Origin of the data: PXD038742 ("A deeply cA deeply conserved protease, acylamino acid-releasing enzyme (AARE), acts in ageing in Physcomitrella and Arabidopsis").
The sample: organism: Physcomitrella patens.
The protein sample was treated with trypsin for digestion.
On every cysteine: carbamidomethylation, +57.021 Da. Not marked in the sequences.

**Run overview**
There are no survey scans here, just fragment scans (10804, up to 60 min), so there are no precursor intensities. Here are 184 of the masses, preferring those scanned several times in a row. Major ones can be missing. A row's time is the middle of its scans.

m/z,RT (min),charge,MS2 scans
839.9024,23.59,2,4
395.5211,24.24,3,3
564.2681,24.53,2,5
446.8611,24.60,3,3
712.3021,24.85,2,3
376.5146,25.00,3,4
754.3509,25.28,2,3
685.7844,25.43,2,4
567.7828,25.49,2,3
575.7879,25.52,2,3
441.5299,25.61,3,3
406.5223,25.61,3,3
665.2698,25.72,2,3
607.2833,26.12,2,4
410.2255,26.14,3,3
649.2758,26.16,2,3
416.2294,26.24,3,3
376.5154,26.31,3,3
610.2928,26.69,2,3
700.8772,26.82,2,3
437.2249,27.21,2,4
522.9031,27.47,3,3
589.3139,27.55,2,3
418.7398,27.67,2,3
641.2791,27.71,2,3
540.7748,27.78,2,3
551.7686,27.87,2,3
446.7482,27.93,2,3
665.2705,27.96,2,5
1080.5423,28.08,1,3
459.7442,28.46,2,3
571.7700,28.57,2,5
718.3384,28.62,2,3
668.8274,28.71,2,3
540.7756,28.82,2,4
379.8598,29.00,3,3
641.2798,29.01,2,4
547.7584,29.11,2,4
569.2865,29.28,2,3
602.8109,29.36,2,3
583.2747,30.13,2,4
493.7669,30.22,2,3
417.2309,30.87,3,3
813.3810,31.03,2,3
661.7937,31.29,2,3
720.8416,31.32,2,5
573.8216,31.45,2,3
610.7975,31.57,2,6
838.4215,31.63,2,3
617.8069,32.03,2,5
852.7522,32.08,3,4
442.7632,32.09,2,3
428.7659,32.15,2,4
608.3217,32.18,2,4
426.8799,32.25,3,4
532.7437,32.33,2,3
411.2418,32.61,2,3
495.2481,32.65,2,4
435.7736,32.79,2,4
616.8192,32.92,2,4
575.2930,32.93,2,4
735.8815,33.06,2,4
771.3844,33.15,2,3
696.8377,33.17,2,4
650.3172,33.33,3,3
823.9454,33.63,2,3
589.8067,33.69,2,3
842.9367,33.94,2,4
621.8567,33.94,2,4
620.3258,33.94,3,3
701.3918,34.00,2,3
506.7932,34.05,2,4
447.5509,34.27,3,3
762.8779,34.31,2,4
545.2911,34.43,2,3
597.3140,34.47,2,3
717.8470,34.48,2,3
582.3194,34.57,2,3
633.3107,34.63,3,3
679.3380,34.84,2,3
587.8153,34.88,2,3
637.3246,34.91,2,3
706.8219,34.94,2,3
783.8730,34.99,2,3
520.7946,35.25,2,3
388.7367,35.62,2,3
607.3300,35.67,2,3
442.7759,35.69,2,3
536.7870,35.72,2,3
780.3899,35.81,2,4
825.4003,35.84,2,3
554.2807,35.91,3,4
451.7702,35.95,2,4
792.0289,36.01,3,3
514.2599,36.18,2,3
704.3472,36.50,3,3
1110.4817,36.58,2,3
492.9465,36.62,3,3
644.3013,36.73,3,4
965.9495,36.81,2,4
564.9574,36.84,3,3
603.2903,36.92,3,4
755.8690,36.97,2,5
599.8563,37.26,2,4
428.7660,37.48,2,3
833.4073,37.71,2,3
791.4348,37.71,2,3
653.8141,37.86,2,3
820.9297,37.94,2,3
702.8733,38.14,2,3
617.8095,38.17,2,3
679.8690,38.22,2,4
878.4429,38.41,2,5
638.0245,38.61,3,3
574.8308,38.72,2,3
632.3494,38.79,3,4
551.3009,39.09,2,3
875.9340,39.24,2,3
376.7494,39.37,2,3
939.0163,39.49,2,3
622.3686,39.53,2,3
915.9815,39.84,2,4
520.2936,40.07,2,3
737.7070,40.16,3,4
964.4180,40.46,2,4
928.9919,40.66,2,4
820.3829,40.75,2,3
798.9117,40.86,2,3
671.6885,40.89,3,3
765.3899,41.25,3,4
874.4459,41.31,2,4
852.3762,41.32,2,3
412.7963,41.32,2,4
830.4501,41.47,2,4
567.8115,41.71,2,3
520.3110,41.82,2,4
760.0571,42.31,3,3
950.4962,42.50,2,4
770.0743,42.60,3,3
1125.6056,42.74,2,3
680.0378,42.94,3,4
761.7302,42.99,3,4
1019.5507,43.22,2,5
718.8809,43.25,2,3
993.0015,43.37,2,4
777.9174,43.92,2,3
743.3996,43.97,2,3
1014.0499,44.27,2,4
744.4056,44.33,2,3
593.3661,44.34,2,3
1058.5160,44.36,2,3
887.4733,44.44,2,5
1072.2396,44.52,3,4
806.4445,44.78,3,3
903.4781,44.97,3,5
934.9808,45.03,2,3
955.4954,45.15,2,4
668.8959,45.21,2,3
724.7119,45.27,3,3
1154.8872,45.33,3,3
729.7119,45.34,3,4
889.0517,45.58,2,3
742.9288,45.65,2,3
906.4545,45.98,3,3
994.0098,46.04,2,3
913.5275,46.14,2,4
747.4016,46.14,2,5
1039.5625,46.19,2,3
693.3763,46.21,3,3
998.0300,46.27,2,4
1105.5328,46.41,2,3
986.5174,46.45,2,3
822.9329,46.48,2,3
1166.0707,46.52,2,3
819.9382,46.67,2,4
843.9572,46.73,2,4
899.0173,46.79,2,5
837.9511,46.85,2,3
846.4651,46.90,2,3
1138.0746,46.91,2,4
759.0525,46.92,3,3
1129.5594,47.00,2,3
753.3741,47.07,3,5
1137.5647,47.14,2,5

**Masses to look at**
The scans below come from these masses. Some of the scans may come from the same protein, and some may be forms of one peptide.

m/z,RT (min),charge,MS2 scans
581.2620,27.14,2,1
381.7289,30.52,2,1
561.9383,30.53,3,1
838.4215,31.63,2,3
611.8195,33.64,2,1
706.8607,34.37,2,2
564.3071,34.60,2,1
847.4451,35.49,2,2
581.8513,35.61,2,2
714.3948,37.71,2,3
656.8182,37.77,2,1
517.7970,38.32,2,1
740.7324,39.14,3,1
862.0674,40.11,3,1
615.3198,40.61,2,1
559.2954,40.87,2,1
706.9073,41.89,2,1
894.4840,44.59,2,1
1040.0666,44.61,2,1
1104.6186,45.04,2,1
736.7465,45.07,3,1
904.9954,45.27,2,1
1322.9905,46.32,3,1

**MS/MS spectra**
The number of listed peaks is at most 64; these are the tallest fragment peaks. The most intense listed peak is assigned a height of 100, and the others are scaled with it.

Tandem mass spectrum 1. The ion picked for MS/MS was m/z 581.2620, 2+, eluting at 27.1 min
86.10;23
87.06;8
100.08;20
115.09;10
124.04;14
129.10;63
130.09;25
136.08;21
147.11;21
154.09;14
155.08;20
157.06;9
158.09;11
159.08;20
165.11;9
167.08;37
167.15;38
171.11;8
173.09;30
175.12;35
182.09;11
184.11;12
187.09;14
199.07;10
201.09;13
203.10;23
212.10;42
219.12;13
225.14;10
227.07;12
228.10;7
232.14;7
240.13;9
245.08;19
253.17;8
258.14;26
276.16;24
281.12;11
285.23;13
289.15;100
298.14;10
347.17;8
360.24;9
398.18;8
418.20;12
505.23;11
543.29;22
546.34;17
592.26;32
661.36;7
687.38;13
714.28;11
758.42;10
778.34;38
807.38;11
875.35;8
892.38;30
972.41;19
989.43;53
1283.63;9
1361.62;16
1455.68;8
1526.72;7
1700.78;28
Fragment annotation: 129.10 is y1-H2O | 130.09 is y1-NH3 | 147.11 is y1 | 155.08 is b2-H2O | 173.09 is b2 | 258.14 is y2-H2O | 276.16 is y2 | 398.18 is int(PNW) | 505.23 is y4 | 592.26 is y5 | 714.28 is int(PNWSND) | 778.34 is y6 | 875.35 is y7-NH3 | 892.38 is y7 | 972.41 is y8-NH3 | 989.43 is y8
Possible identities: {"ATPNWSNDEK": "confident"}
From: Lipoxygenase-6 (A4ZFZ1, Physcomitrium patens)

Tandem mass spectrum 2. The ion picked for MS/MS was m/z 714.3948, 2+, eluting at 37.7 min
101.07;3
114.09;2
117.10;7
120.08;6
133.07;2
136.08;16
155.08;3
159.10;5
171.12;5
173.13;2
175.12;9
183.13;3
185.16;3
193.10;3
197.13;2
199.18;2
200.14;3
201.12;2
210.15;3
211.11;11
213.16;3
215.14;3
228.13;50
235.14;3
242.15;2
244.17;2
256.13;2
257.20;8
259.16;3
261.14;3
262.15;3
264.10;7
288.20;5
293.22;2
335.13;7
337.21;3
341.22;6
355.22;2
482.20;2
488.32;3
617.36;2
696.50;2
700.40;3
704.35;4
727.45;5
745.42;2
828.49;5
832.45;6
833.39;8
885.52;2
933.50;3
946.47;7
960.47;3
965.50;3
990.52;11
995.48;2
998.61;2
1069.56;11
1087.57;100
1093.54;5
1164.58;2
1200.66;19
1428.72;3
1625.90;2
Fragment annotation: 101.07 is imm Q | 155.08 is int(PG) | 173.13 is int(LS-CO) | 175.12 is y1 | 200.14 is a2 | 201.12 is int(LS) | 211.11 is b2-NH3 | 228.13 is b2 | 242.15 is int(QL) | 256.13 is int(PGT) | 262.15 is y2 | 341.22 is b3 | 488.32 is y4 | 617.36 is y5 | 745.42 is y6 | 832.45 is y7 | 933.50 is y8 | 990.52 is y9 | 1069.56 is y10-H2O | 1087.57 is y10 | 1200.66 is y11
Possible identities: {"VQLPGTSQELLSR": "confident"}
From: AAA+ ATPase domain-containing protein (LOC112275748, A0A2K1IJD0, Physcomitrium patens)

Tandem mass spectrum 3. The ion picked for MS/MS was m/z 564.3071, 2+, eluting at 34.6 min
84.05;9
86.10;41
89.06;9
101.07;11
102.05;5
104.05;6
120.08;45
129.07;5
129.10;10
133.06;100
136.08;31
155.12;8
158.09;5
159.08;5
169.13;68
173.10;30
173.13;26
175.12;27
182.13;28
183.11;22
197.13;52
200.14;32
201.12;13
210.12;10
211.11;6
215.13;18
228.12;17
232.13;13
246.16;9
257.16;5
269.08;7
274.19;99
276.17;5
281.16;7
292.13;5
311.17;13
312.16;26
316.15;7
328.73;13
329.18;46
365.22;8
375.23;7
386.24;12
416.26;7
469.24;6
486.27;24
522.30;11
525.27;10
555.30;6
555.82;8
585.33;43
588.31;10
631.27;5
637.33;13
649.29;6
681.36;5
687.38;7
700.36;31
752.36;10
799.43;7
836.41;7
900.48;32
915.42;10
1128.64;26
Fragment annotation: 84.05 is imm Q-NH3 | 101.07 is a1 | 158.09 is y1-NH3 | 175.12 is y1 | 200.14 is a2 | 210.12 is b2-H2O | 211.11 is b2-NH3 | 257.16 is y2-NH3 | 274.19 is y2 | 311.17 is b3-H2O | 312.16 is b3-NH3 | 316.15 is int(TVD) | 329.18 is b3 | 469.24 is y4-NH3 | 486.27 is y4 | 525.27 is b5-H2O | 555.30 is parent-H2O^2+ | 585.33 is y5 | 700.36 is y6 | 799.43 is y7 | 836.41 is b8-H2O | 900.48 is y8
Possible identities: {"QVTVDVPDVR": "confident"}
From: AAA+ ATPase domain-containing protein (LOC112275748, A0A2K1IJD0, Physcomitrium patens)

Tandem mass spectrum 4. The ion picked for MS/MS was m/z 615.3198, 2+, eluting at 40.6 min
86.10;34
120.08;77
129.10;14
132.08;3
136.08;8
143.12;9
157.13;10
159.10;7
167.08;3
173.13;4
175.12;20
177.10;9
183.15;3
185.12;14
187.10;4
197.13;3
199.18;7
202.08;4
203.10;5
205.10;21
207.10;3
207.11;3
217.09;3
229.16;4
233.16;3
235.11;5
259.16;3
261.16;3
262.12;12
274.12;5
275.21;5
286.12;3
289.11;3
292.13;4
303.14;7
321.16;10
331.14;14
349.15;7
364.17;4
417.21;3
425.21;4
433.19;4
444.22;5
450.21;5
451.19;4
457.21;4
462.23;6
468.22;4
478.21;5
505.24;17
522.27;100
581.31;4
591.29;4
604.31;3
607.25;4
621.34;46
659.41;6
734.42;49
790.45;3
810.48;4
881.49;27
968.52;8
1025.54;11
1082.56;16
Fragment annotation: 86.10 is imm L/I | 120.08 is imm F | 136.08 is imm Y | 175.12 is y1 | 177.10 is a2 | 197.13 is int(VP) | 202.08 is int(GGS) | 205.10 is b2 | 207.11 is int(SF-CO) | 233.16 is int(FL-CO) | 235.11 is int(SF) | 261.16 is int(FL) | 262.12 is b3 | 274.12 is int(GSF-H2O) | 292.13 is int(GSF) | 321.16 is y2-NH3 | 331.14 is b4-H2O | 349.15 is b4 | 425.21 is y3 | 478.21 is b5-H2O | 505.24 is y4-NH3 | 522.27 is y4 | 591.29 is b6-H2O | 604.31 is y5-NH3 | 621.34 is y5 | 734.42 is y6 | 881.49 is y7 | 968.52 is y8 | 1025.54 is y9 | 1082.56 is y10
Possible identities: {"FGGSFLVPSYR": "confident"}
From: 33 kDa subunit of oxygen evolving system of photosystem II (PHYPA_006634, A9SA96, Physcomitrium patens)

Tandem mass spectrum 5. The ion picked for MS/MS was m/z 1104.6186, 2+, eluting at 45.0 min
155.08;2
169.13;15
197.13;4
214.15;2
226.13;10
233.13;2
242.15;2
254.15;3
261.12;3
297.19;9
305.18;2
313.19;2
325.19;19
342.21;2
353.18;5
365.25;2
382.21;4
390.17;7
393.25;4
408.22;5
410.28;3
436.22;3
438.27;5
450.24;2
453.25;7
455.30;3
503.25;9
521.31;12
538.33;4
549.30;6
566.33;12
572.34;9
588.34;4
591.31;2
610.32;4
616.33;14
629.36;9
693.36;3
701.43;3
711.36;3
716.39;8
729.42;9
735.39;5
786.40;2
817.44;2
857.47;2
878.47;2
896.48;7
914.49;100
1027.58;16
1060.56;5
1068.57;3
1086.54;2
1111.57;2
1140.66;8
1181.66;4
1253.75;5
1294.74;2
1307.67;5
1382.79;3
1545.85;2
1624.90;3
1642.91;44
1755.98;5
Fragment annotation: 155.08 is int(GP) | 169.13 is int(PV-CO) | 197.13 is int(PV) | 214.15 is int(QL-CO) | 233.13 is int(PY-CO) | 242.15 is int(QL) | 254.15 is int(GPV) | 261.12 is int(PY) | 297.19 is a4 | 305.18 is y3 | 325.19 is b4 | 382.21 is int(GPVQ) | 390.17 is int(PYE) | 436.22 is b5-NH3 | 438.27 is int(PVQL) | 453.25 is b5 | 503.25 is int(LPYE) | 538.33 is a6 | 549.30 is b6-NH3 | 566.33 is b6 | 572.34 is y6 | 616.33 is int(PYELL) | 629.36 is y7 | 716.39 is y8 | 729.42 is int(PYELLI) | 817.44 is y9 | 896.48 is y10-H2O | 914.49 is y10 | 1027.58 is y11 | 1068.57 is b10 | 1140.66 is y12 | 1181.66 is b11 | 1253.75 is y13 | 1294.74 is b12 | 1382.79 is y14 | 1545.85 is y15 | 1624.90 is y16-H2O | 1642.91 is y16 | 1755.98 is y17
Possible identities: {"AGPVQLPYELLIPTSGPGLTGK": "confident"}
From: Lipoxygenase-6 (A4ZFZ1, Physcomitrium patens)

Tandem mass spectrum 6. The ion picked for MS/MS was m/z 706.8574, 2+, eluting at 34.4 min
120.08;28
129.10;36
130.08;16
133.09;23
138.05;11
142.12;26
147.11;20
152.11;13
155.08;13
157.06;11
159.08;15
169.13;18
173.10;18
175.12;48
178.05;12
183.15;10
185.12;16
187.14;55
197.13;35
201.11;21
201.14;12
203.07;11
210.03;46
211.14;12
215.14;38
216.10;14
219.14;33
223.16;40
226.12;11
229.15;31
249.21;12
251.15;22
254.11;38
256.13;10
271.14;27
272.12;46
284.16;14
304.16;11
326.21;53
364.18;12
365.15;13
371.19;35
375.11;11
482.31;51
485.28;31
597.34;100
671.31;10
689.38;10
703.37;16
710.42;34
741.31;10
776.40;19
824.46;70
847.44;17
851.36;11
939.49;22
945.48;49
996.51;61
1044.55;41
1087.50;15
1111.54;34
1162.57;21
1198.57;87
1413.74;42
Fragment annotation: 187.14 is a2 | 197.13 is b2-H2O | 211.14 is y2-H2O | 215.14 is b2 | 229.15 is y2 | 284.16 is b3-H2O | 326.21 is y3 | 375.11 is int(SDGD) | 482.31 is y4 | 597.34 is y5 | 710.42 is y6 | 824.46 is y7 | 939.49 is y8 | 996.51 is y9 | 1087.50 is b10 | 1111.54 is y10 | 1198.57 is y11
Possible identities: {"LTSDGDNIDRPPL": "confident"}
From: Chaperonin-like RbcX protein (LOC112290021, A0A2K1JP07, Physcomitrium patens)

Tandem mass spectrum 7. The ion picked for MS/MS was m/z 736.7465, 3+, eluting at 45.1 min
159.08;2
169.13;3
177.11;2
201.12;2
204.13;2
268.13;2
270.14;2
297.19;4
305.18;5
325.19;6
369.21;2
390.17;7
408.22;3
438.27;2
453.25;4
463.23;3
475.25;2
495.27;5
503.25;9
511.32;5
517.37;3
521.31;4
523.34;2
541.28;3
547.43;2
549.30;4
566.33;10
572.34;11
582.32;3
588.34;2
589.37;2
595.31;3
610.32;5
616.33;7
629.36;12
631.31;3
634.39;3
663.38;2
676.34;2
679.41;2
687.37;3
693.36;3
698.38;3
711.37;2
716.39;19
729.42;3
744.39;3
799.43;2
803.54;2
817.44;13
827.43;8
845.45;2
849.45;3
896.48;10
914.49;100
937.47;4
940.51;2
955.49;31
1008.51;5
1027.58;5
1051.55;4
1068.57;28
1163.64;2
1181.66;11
The same neutral mass as scan 5, in a different charge state and at about the same time. Recurring here: that scan's b11, y3, y6, y7, y8, y9, y10 and y11.
Fragment annotation: 201.12 is y4-NH3^2+ | 204.13 is y2 | 297.19 is a4 | 305.18 is y3 | 325.19 is b4 | 369.21 is int(PGLT) | 390.17 is int(PYE) | 438.27 is int(PVQL) | 453.25 is b5 | 503.25 is int(LPYE) | 549.30 is b6-NH3 | 566.33 is b6 | 572.34 is y6 | 616.33 is int(PYELL) | 629.36 is y7 | 663.38 is b7 | 698.38 is y8-H2O | 716.39 is y8 | 729.42 is int(PYELLI) | 799.43 is y9-H2O | 817.44 is y9 | 896.48 is y10-H2O | 914.49 is y10 | 937.47 is b9-H2O | 955.49 is b9 | 1027.58 is y11 | 1051.55 is b10-NH3 | 1068.57 is b10 | 1181.66 is b11
Possible identities: {"AGPVQLPYELLIPTSGPGLTGK": "confident"}
From: Lipoxygenase-6 (A4ZFZ1, Physcomitrium patens)

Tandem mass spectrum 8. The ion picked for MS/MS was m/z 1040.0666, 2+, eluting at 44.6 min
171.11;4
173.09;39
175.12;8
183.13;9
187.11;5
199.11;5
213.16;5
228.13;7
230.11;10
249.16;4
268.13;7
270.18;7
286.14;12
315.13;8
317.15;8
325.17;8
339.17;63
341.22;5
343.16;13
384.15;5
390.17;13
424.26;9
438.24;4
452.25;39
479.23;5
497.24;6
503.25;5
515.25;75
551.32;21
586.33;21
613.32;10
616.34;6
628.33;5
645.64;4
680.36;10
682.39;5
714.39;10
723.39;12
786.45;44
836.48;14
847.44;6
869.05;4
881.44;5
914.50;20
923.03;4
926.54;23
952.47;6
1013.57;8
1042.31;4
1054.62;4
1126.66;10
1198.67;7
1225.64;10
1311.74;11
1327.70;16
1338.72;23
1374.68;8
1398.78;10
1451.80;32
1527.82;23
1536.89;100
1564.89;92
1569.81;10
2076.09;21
Fragment annotation: 173.09 is y2 | 230.11 is y3 | 268.13 is int(PTS-H2O) | 286.14 is int(PTS) | 317.15 is y4 | 341.22 is int(VQL) | 343.16 is int(PTSG) | 390.17 is int(PYE) | 497.24 is y6-H2O | 503.25 is int(LPYE) | 515.25 is y6 | 613.32 is b11^2+ | 616.34 is int(PYELL) | 628.33 is y7 | 723.39 is b7 | 836.48 is b8 | 1225.64 is b11 | 1338.72 is b12 | 1451.80 is b13 | 1536.89 is a14 | 1564.89 is b14
Possible identities: {"NRAGPVQLPYELLIPTSGPG": "probable"}
From: Lipoxygenase-6 (A4ZFZ1, Physcomitrium patens)

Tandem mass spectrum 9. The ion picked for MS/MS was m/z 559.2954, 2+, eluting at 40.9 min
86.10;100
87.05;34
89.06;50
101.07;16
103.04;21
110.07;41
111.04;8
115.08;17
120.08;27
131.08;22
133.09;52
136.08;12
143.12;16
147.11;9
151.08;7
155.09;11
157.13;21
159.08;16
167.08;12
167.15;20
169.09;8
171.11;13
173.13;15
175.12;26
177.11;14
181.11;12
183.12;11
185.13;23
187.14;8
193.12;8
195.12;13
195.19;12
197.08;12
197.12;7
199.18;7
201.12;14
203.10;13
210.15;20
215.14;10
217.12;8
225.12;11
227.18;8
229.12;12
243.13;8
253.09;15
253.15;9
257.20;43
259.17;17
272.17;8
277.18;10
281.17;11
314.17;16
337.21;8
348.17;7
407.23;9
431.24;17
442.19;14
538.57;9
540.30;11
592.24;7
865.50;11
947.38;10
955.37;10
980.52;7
Fragment annotation: 86.10 is imm L/I | 110.07 is imm H | 120.08 is imm F | 175.12 is y1 | 253.09 is b2 | 348.17 is b3-H2O | 865.50 is y7 | 980.52 is y8
Possible identities: {"HDLVMLFSR": "probable"}
From: Lipoxygenase-6 (A4ZFZ1, Physcomitrium patens)

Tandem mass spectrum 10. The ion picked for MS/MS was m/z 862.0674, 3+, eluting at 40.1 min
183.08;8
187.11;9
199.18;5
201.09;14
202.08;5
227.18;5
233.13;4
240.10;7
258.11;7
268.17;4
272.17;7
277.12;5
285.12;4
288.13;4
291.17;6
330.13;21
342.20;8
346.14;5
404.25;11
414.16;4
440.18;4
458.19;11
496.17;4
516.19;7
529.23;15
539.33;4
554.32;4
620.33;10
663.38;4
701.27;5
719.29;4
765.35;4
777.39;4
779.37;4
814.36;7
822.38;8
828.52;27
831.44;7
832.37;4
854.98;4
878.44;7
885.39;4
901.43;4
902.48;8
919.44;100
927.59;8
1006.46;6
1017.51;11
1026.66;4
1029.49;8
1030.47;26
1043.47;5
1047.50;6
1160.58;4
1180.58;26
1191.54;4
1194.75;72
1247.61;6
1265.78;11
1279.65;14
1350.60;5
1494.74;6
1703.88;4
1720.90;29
Fragment annotation: 202.08 is b2 | 285.12 is b3-H2O | 291.17 is y3 | 404.25 is y4 | 414.16 is b4-H2O | 516.19 is b5-NH3 | 620.33 is y6 | 701.27 is b7-H2O | 719.29 is b7 | 814.36 is b8-H2O | 822.38 is y8 | 832.37 is b8 | 885.39 is b9-H2O | 901.43 is y9-H2O | 919.44 is y9 | 1029.49 is y10-H2O | 1030.47 is y10-NH3 | 1043.47 is b11-H2O | 1047.50 is y10 | 1160.58 is y11 | 1247.61 is y12
Possible identities: {"SNTETGEIAGTFESIQPSDTDLGSK": "probable"}
From: 33 kDa subunit of oxygen evolving system of photosystem II (PHYPA_006634, A9SA96, Physcomitrium patens)

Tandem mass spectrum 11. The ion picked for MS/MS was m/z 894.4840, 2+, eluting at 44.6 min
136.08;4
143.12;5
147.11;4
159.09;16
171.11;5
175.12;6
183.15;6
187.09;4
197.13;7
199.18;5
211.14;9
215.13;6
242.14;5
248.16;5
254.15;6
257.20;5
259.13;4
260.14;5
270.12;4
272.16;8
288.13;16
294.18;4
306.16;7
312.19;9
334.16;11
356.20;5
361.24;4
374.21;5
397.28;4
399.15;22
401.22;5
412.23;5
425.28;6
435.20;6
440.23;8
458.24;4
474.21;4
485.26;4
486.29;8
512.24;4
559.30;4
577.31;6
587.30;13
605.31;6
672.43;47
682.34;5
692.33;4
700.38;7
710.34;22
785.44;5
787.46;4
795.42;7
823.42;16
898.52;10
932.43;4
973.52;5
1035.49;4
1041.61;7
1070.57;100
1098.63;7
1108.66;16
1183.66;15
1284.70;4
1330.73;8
Fragment annotation: 143.12 is a2 | 147.11 is y1 | 159.09 is imm W | 171.11 is b2 | 183.15 is int(IP-CO) | 211.14 is int(IP) | 248.16 is y2 | 254.15 is b3-H2O | 260.14 is int(TW-CO) | 270.12 is int(TW-H2O) | 272.16 is b3 | 288.13 is int(TW) | 294.18 is int(PTL-H2O) | 306.16 is int(WF-CO) | 312.19 is int(PTL) | 334.16 is int(WF) | 361.24 is y3 | 399.15 is int(PGED) | 401.22 is int(LTW) | 425.28 is int(PTLI) | 435.20 is int(TWF) | 440.23 is b4-H2O | 458.24 is b4 | 577.31 is a5 | 587.30 is b5-H2O | 605.31 is b5 | 672.43 is y6 | 700.38 is b6-H2O | 787.46 is y7 | 973.52 is y9 | 1070.57 is y10 | 1183.66 is y11 | 1330.73 is y12
Possible identities: {"GLTWFIPGEDPTLITK": "confident"}
From: AAA+ ATPase domain-containing protein (LOC112275748, A0A2K1IJD0, Physcomitrium patens)

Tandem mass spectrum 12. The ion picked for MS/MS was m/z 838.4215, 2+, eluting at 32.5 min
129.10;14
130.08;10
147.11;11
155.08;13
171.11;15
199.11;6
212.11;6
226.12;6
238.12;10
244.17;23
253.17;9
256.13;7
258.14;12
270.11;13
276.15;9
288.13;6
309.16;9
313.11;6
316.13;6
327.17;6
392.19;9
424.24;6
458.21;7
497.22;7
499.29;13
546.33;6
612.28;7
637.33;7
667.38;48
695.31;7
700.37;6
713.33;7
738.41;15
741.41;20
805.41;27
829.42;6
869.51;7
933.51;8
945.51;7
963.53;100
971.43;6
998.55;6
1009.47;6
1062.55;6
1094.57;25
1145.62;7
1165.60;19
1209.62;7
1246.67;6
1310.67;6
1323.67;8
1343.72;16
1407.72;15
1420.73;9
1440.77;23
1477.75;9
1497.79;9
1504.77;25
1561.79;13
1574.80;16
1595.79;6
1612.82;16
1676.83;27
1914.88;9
Fragment annotation: 129.10 is y1-H2O | 147.11 is y1 | 155.08 is int(PG) | 171.11 is a2 | 199.11 is b2 | 226.12 is int(PQ) | 238.12 is b3-H2O | 244.17 is y2 | 256.13 is b3 | 309.16 is int(PGPG) | 327.17 is int(PGTA) | 392.19 is b5-H2O | 458.21 is int(PGTAM) | 499.29 is y5 | 667.38 is y7 | 695.31 is b8-H2O | 713.33 is b8 | 738.41 is y8 | 829.42 is parent-H2O^2+ | 945.51 is y10-H2O | 963.53 is y10 | 1009.47 is b11 | 1094.57 is y11 | 1165.60 is y12 | 1323.67 is y14 | 1420.73 is y15 | 1477.75 is y16 | 1574.80 is y17
Possible identities: {"TPGPGTAMPQAPAGPTPK": "probable"}
From: Lipoxygenase-6 (A4ZFZ1, Physcomitrium patens)
Likely interfering peptide: DGPPTFEKPAM[+15.9949]TIEK (2+), giving 270.11 is b3 | 276.15 is y2 | 637.33 is y5 | 805.41 is y7 | 933.51 is y8 | 1062.55 is y9 | 1209.62 is y10 | 1310.67 is y11 | 1407.72 is y12 | 1504.77 is y13 | 1561.79 is y14

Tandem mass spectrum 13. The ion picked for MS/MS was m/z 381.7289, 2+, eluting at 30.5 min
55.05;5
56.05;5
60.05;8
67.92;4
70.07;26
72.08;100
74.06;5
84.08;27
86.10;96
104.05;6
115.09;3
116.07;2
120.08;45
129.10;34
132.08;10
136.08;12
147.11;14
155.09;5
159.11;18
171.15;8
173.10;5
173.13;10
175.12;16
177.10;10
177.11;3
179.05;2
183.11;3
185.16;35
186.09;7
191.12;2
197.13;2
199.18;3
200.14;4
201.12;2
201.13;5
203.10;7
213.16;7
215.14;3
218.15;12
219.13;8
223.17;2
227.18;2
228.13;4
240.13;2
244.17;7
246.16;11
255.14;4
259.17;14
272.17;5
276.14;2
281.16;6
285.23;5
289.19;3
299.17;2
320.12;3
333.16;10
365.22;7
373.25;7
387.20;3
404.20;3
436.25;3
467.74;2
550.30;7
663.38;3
Fragment annotation: 72.08 is imm V | 84.08 is imm K-NH3 | 86.10 is imm L/I | 120.08 is imm F | 129.10 is y1-H2O | 147.11 is y1 | 185.16 is a2 | 186.09 is int(NA) | 200.14 is y2-H2O | 201.12 is y2-NH3 | 213.16 is b2 | 218.15 is y2 | 228.13 is int(LN) | 299.17 is int(LNA) | 333.16 is int(NAF) | 365.22 is y3 | 436.25 is y4 | 550.30 is y5 | 663.38 is y6
Possible identities: {"VLNAFAK": "confident"}
From: Lipoxygenase-6 (A4ZFZ1, Physcomitrium patens)

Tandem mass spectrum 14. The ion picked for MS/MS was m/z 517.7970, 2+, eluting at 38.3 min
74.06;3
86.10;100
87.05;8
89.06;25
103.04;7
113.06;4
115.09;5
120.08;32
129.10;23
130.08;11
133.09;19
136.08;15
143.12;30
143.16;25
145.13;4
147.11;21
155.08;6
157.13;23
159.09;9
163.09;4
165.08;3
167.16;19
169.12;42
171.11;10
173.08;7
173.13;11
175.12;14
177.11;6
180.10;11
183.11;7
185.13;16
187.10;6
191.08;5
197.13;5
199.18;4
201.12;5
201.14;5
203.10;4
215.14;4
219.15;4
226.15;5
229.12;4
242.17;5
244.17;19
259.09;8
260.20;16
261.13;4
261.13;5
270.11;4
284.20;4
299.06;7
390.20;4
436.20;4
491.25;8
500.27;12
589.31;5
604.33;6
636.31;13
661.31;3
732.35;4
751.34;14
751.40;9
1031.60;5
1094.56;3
Fragment annotation: 74.06 is imm T | 86.10 is imm L/I | 120.08 is imm F | 129.10 is y1-H2O | 130.08 is y1-NH3 | 147.11 is y1 | 157.13 is a2 | 185.13 is b2 | 284.20 is b3 | 390.20 is y3 | 491.25 is y4 | 604.33 is y5 | 751.40 is y6
Possible identities: {"ALVFLTNEK": "confident"}
From: Lipoxygenase-6 (A4ZFZ1, Physcomitrium patens)

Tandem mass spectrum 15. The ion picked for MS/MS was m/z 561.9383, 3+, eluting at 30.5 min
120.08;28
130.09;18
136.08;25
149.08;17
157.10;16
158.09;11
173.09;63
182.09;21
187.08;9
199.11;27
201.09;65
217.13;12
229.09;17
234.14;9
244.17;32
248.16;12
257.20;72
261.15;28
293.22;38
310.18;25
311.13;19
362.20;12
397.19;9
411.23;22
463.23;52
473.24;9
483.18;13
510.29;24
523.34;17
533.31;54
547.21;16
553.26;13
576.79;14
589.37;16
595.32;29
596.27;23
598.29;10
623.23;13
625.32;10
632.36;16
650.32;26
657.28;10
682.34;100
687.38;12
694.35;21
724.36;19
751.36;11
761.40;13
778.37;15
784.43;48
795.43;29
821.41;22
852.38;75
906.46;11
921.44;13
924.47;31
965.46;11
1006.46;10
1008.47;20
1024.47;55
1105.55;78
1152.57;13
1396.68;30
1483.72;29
Fragment annotation: 120.08 is imm F | 130.09 is y1-NH3 | 173.09 is a2 | 201.09 is b2 | 248.16 is y2 | 362.20 is y3 | 473.24 is y4-NH3 | 576.79 is y11^2+ | 650.32 is y12^2+ | 694.35 is y6 | 1006.46 is y10-H2O | 1024.47 is y10 | 1152.57 is y11 | 1396.68 is y13 | 1483.72 is y14
Possible identities: {"AESPFKGGSEGFQNTK": "confident"}
From: 33 kDa subunit of oxygen evolving system of photosystem II (PHYPA_006634, A9SA96, Physcomitrium patens)

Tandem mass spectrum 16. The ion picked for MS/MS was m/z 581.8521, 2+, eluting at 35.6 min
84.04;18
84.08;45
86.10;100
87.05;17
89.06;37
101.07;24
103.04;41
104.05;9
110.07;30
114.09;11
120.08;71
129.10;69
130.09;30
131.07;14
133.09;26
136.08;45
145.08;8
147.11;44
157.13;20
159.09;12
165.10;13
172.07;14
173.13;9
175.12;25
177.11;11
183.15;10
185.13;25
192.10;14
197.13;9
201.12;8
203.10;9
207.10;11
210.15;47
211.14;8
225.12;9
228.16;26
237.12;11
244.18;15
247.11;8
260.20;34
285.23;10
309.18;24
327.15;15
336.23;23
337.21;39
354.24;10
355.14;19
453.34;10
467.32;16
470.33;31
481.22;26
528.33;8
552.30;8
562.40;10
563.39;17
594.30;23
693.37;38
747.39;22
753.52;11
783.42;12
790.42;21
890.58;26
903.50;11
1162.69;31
Fragment annotation: 84.04 is imm Q-NH3 | 84.08 is imm K-NH3 | 86.10 is imm L/I | 101.07 is imm Q | 110.07 is imm H | 129.10 is y1-H2O | 130.09 is y1-NH3 | 147.11 is y1 | 260.20 is y2 | 470.33 is y4 | 481.22 is b5 | 594.30 is b6 | 693.37 is b7 | 753.52 is y7 | 790.42 is b8 | 890.58 is y8 | 903.50 is b9 | 1162.69 is parent
Possible identities: {"SGQHAIVPILK": "confident"}
From: Lipoxygenase-6 (A4ZFZ1, Physcomitrium patens)

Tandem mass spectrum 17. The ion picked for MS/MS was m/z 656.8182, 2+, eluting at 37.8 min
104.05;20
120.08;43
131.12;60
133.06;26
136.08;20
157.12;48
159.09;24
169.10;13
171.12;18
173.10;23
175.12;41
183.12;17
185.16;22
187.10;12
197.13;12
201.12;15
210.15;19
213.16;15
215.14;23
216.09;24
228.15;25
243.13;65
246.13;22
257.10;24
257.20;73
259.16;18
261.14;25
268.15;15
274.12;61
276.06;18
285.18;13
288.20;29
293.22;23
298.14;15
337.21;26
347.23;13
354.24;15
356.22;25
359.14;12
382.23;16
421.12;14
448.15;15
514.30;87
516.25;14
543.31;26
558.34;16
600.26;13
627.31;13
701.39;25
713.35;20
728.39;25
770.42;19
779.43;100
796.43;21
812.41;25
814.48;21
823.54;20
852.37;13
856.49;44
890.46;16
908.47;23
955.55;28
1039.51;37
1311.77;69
Fragment annotation: 104.05 is imm M | 120.08 is imm F | 246.13 is a2 | 274.12 is b2 | 347.23 is y3 | 779.43 is y7 | 890.46 is y8-H2O | 908.47 is y8 | 1039.51 is y9
Possible identities: {"LCMEPTSFTVK": "probable"}
From: 33 kDa subunit of oxygen evolving system of photosystem II (PHYPA_006634, A9SA96, Physcomitrium patens)

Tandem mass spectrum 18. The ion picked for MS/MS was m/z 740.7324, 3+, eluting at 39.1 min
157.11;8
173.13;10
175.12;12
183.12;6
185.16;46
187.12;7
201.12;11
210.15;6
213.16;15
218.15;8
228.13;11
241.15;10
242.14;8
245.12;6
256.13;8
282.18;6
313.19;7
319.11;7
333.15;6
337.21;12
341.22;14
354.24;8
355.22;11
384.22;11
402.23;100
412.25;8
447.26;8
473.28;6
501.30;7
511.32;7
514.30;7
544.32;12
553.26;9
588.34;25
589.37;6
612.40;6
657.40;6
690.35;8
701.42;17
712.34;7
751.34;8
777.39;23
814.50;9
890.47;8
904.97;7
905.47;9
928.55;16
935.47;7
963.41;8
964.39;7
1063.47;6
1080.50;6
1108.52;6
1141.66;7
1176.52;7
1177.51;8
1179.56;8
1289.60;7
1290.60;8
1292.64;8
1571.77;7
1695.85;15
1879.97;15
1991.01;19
Fragment annotation: 185.16 is a2 | 201.12 is y2-NH3 | 213.16 is b2 | 218.15 is y2 | 228.13 is int(VQ) | 256.13 is int(PSA) | 313.19 is int(QAL) | 341.22 is b3 | 384.22 is y4-H2O | 402.23 is y4 | 412.25 is b4 | 501.30 is y5 | 588.34 is y6 | 701.42 is y7 | 814.50 is y8 | 904.97 is y16^2+ | 905.47 is y16^2+ iso1 | 928.55 is y9 | 1141.66 is y11 | 1292.64 is b11 | 1695.85 is y15 | 1879.97 is y17 | 1991.01 is y18-NH3
Possible identities: {"LVQALCQEHNVNLISVPSAK": "confident"}
From: 40S ribosomal protein S12 (LOC112293938, A0A2K1J7M8, Physcomitrium patens)

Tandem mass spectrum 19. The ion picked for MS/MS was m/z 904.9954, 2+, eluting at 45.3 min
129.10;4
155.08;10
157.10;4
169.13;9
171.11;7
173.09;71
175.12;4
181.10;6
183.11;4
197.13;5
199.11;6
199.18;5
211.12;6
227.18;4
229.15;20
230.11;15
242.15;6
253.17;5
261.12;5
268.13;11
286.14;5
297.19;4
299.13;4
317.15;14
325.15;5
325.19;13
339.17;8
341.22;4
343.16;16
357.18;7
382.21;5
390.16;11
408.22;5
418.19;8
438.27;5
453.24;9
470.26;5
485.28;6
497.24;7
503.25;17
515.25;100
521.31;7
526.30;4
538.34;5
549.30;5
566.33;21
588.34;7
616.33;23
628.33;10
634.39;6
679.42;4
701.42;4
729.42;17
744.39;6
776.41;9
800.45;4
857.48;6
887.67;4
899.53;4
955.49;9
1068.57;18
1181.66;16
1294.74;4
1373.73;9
Compared with scan 8, the neutral mass is about 270.14 Da lighter. The peaks in common include that scan's y2, y3, y4, y6 and y7. Shifted by that mass: scan 8's b7 to 453.24 (b5 here), b8 to 566.33 (b6 here), b11 to 955.49 (b9 here), b12 to 1068.57 (b10 here), b13 to 1181.66 (b11 here).
Fragment annotation: 155.08 is y2-H2O | 169.13 is int(PV-CO) | 171.11 is int(PT-CO) | 173.09 is y2 | 181.10 is int(PT-H2O) | 197.13 is int(PV) | 199.11 is int(PT) | 199.18 is int(LL-CO) | 227.18 is int(LL) | 230.11 is y3 | 242.15 is int(QL) | 261.12 is int(PY) | 268.13 is int(PTS-H2O) | 286.14 is int(PTS) | 297.19 is a4 | 299.13 is y4-H2O | 317.15 is y4 | 325.19 is b4 | 341.22 is int(VQL) | 343.16 is int(PTSG) | 382.21 is int(GPVQ) | 390.16 is int(PYE) | 418.19 is y5 | 438.27 is int(PVQL) | 453.24 is b5 | 497.24 is y6-H2O | 503.25 is int(LPYE) | 515.25 is y6 | 538.34 is a6 | 549.30 is b6-NH3 | 566.33 is b6 | 616.33 is int(PYELL) | 628.33 is y7 | 729.42 is int(PYELLI) | 955.49 is b9 | 1068.57 is b10 | 1181.66 is b11 | 1294.74 is b12
Possible identities: {"AGPVQLPYELLIPTSGPG": "confident"}
From: Lipoxygenase-6 (A4ZFZ1, Physcomitrium patens)

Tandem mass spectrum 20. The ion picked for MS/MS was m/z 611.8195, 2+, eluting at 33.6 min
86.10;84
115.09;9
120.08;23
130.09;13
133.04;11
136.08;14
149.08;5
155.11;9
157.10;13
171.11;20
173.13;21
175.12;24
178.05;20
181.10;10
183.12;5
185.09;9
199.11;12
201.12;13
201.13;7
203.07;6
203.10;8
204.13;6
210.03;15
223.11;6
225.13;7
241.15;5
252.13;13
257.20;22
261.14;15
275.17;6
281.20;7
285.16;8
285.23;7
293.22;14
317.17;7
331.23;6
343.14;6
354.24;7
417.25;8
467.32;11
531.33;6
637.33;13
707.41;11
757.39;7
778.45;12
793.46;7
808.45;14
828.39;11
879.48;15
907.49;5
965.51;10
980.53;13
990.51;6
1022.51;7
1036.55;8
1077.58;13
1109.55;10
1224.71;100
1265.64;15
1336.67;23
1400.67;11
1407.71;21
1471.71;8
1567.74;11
Fragment annotation: 86.10 is imm L/I | 130.09 is y1-NH3 | 136.08 is imm Y | 173.13 is a2 | 183.12 is b2-H2O | 201.12 is b2 | 285.16 is int(NVA) | 331.23 is y3 | 707.41 is y6 | 778.45 is y7 | 907.49 is y8 | 1022.51 is y9 | 1109.55 is y10
Possible identities: {"ISDEAYNVALK": "confident"}
From: AAA+ ATPase domain-containing protein (LOC112275748, A0A2K1IJD0, Physcomitrium patens)

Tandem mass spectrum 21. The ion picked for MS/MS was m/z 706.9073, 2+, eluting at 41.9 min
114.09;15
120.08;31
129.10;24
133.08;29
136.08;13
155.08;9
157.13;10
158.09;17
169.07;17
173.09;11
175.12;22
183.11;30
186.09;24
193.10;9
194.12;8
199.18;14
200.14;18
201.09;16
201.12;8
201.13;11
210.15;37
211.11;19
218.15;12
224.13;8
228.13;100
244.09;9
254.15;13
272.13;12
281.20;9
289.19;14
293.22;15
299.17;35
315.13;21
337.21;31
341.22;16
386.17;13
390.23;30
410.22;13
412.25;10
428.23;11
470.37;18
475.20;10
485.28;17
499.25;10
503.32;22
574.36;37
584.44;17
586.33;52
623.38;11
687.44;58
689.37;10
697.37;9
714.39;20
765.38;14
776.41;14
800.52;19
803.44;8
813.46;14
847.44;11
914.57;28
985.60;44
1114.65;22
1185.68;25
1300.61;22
Fragment annotation: 129.10 is y1-H2O | 200.14 is a2 | 201.12 is y2-NH3 | 211.11 is b2-NH3 | 218.15 is y2 | 228.13 is b2 | 289.19 is y3 | 299.17 is b3 | 315.13 is int(NAE) | 341.22 is int(NIL) | 386.17 is int(NAEA) | 390.23 is y4 | 412.25 is int(ANIL) | 499.25 is b5 | 503.32 is y5 | 574.36 is y6 | 687.44 is y7 | 800.52 is y8 | 914.57 is y9 | 985.60 is y10 | 1114.65 is y11 | 1185.68 is y12
Possible identities: {"INAEANILALTAAK": "confident"}
From: NAD(P)-binding domain-containing protein (LOC112276227, A0A2K1IJK8, Physcomitrium patens)

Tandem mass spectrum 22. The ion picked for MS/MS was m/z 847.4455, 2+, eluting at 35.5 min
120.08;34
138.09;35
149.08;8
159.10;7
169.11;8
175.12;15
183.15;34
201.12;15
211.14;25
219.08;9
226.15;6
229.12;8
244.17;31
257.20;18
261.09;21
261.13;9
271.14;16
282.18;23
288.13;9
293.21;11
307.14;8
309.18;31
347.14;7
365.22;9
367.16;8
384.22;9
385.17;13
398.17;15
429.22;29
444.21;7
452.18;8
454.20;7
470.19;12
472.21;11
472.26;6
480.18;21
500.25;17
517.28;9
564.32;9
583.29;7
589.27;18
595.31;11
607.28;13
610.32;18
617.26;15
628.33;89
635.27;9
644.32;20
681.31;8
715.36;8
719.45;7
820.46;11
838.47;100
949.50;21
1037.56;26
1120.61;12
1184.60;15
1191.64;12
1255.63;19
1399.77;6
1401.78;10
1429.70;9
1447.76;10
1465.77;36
Fragment annotation: 201.12 is a2 | 226.15 is y2-H2O | 229.12 is b2 | 244.17 is y2 | 282.18 is int(PLA) | 347.14 is int(M[+15.9949]AQ) | 384.22 is y4-H2O | 385.17 is int(PEGT) | 429.22 is int(PLAM[+15.9949]) | 500.25 is int(PLAM[+15.9949]A) | 595.31 is int(PIPEGT) | 610.32 is y6-H2O | 628.33 is y6 | 820.46 is y8-H2O | 838.47 is y8 | 949.50 is y9-NH3 | 1037.56 is y10 | 1184.60 is y11 | 1191.64 is y12-CH4SO | 1255.63 is y12 | 1401.78 is y14-CH4SO | 1447.76 is y14-H2O | 1465.77 is y14
Possible identities: {"EVPLAM[+15.9949]AQPIPEGTPK": "probable"}
From: Lipoxygenase-6 (A4ZFZ1, Physcomitrium patens)

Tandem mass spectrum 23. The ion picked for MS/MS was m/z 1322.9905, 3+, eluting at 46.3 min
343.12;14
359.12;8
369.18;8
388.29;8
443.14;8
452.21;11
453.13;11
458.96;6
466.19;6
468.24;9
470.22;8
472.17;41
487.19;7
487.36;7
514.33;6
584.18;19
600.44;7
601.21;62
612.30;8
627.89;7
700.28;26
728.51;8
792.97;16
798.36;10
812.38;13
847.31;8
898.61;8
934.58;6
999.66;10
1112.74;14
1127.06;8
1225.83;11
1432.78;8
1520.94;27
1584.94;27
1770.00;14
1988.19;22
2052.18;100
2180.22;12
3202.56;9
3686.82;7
Fragment annotation: 343.12 is b3 | 359.12 is int(DNE) | 369.18 is int(APAE) | 388.29 is y3 | 468.24 is int(PALGE) | 470.22 is int(PAEAT) | 472.17 is b4 | 487.36 is y4 | 584.18 is b5-NH3 | 600.44 is y5 | 601.21 is b5 | 700.28 is b6 | 728.51 is y6 | 792.97 is y14^2+ | 847.31 is b7 | 898.61 is y8 | 999.66 is y9 | 1112.74 is y10 | 1225.83 is y11 | 1520.94 is y14-CH4SO | 1584.94 is y14 | 1988.19 is y19-CH4SO | 2052.18 is y19
Possible identities: {"[+42.0106]-ADNEEVM[+15.9949]ADAPAEATAAAEPALGEPM[+15.9949]DILTGLQIVLKK": "probable"}
From: 40S ribosomal protein S12 (LOC112293938, A0A2K1J7M8, Physcomitrium patens)

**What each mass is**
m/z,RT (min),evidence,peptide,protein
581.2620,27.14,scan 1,ATPNWSNDEK,Lipoxygenase-6 (A4ZFZ1)
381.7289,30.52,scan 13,VLNAFAK,Lipoxygenase-6 (A4ZFZ1)
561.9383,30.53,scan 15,AESPFKGGSEGFQNTK,33 kDa subunit of oxygen evolving system of photosystem II (A9SA96)
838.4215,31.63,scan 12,TPGPGTAMPQAPAGPTPK,Lipoxygenase-6 (A4ZFZ1)
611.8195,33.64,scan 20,ISDEAYNVALK,AAA+ ATPase domain-containing protein (A0A2K1IJD0)
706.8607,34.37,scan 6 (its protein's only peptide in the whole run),LTSDGDNIDRPPL,Chaperonin-like RbcX protein (A0A2K1JP07) (rests on one peptide)
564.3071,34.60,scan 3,QVTVDVPDVR,AAA+ ATPase domain-containing protein (A0A2K1IJD0)
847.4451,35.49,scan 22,EVPLAM[+15.9949]AQPIPEGTPK,Lipoxygenase-6 (A4ZFZ1)
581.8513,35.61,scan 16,SGQHAIVPILK,Lipoxygenase-6 (A4ZFZ1)
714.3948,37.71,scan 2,VQLPGTSQELLSR,AAA+ ATPase domain-containing protein (A0A2K1IJD0)
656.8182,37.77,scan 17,LCMEPTSFTVK,33 kDa subunit of oxygen evolving system of photosystem II (A9SA96)
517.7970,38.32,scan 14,ALVFLTNEK,Lipoxygenase-6 (A4ZFZ1)
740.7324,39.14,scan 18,LVQALCQEHNVNLISVPSAK,40S ribosomal protein S12 (A0A2K1J7M8)
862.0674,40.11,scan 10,SNTETGEIAGTFESIQPSDTDLGSK,33 kDa subunit of oxygen evolving system of photosystem II (A9SA96)
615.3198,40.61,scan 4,FGGSFLVPSYR,33 kDa subunit of oxygen evolving system of photosystem II (A9SA96)
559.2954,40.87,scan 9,HDLVMLFSR,Lipoxygenase-6 (A4ZFZ1)
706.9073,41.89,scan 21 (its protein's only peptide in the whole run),INAEANILALTAAK,NAD(P)-binding domain-containing protein (A0A2K1IJK8) (rests on one peptide)
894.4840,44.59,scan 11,GLTWFIPGEDPTLITK,AAA+ ATPase domain-containing protein (A0A2K1IJD0)
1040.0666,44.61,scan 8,NRAGPVQLPYELLIPTSGPG,Lipoxygenase-6 (A4ZFZ1)
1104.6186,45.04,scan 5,AGPVQLPYELLIPTSGPGLTGK,Lipoxygenase-6 (A4ZFZ1)
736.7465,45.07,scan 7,AGPVQLPYELLIPTSGPGLTGK,Lipoxygenase-6 (A4ZFZ1)
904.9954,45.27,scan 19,AGPVQLPYELLIPTSGPG,Lipoxygenase-6 (A4ZFZ1)
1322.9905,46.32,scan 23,[+42.0106]-ADNEEVM[+15.9949]ADAPAEATAAAEPALGEPM[+15.9949]DILTGLQIVLKK,40S ribosomal protein S12 (A0A2K1J7M8)

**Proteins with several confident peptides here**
- Scans 1, 5, 7, 8, 9, 12, 13, 14, 16, 19 and 22: 10 peptides of Lipoxygenase-6 (A4ZFZ1, Physcomitrium patens). These scans cover residues 4-21, 36-60, 362-372, 551-559, 886-902 and 925-948 of its 956 residues.
- Scans 2, 3, 11 and 20: 4 peptides of AAA+ ATPase domain-containing protein (LOC112275748, A0A2K1IJD0, Physcomitrium patens). These scans cover residues 144-156, 398-407, 525-540 and 633-643 of its 696 residues.
- Scans 4, 10, 15 and 17: 4 peptides of 33 kDa subunit of oxygen evolving system of photosystem II (PHYPA_006634, A9SA96, Physcomitrium patens). These scans cover residues 131-157, 221-231 and 286-310 of its 327 residues.
- Scans 18 and 23: 2 peptides of 40S ribosomal protein S12 (LOC112293938, A0A2K1J7M8, Physcomitrium patens). These scans cover residues 2-39 and 79-98 of its 146 residues.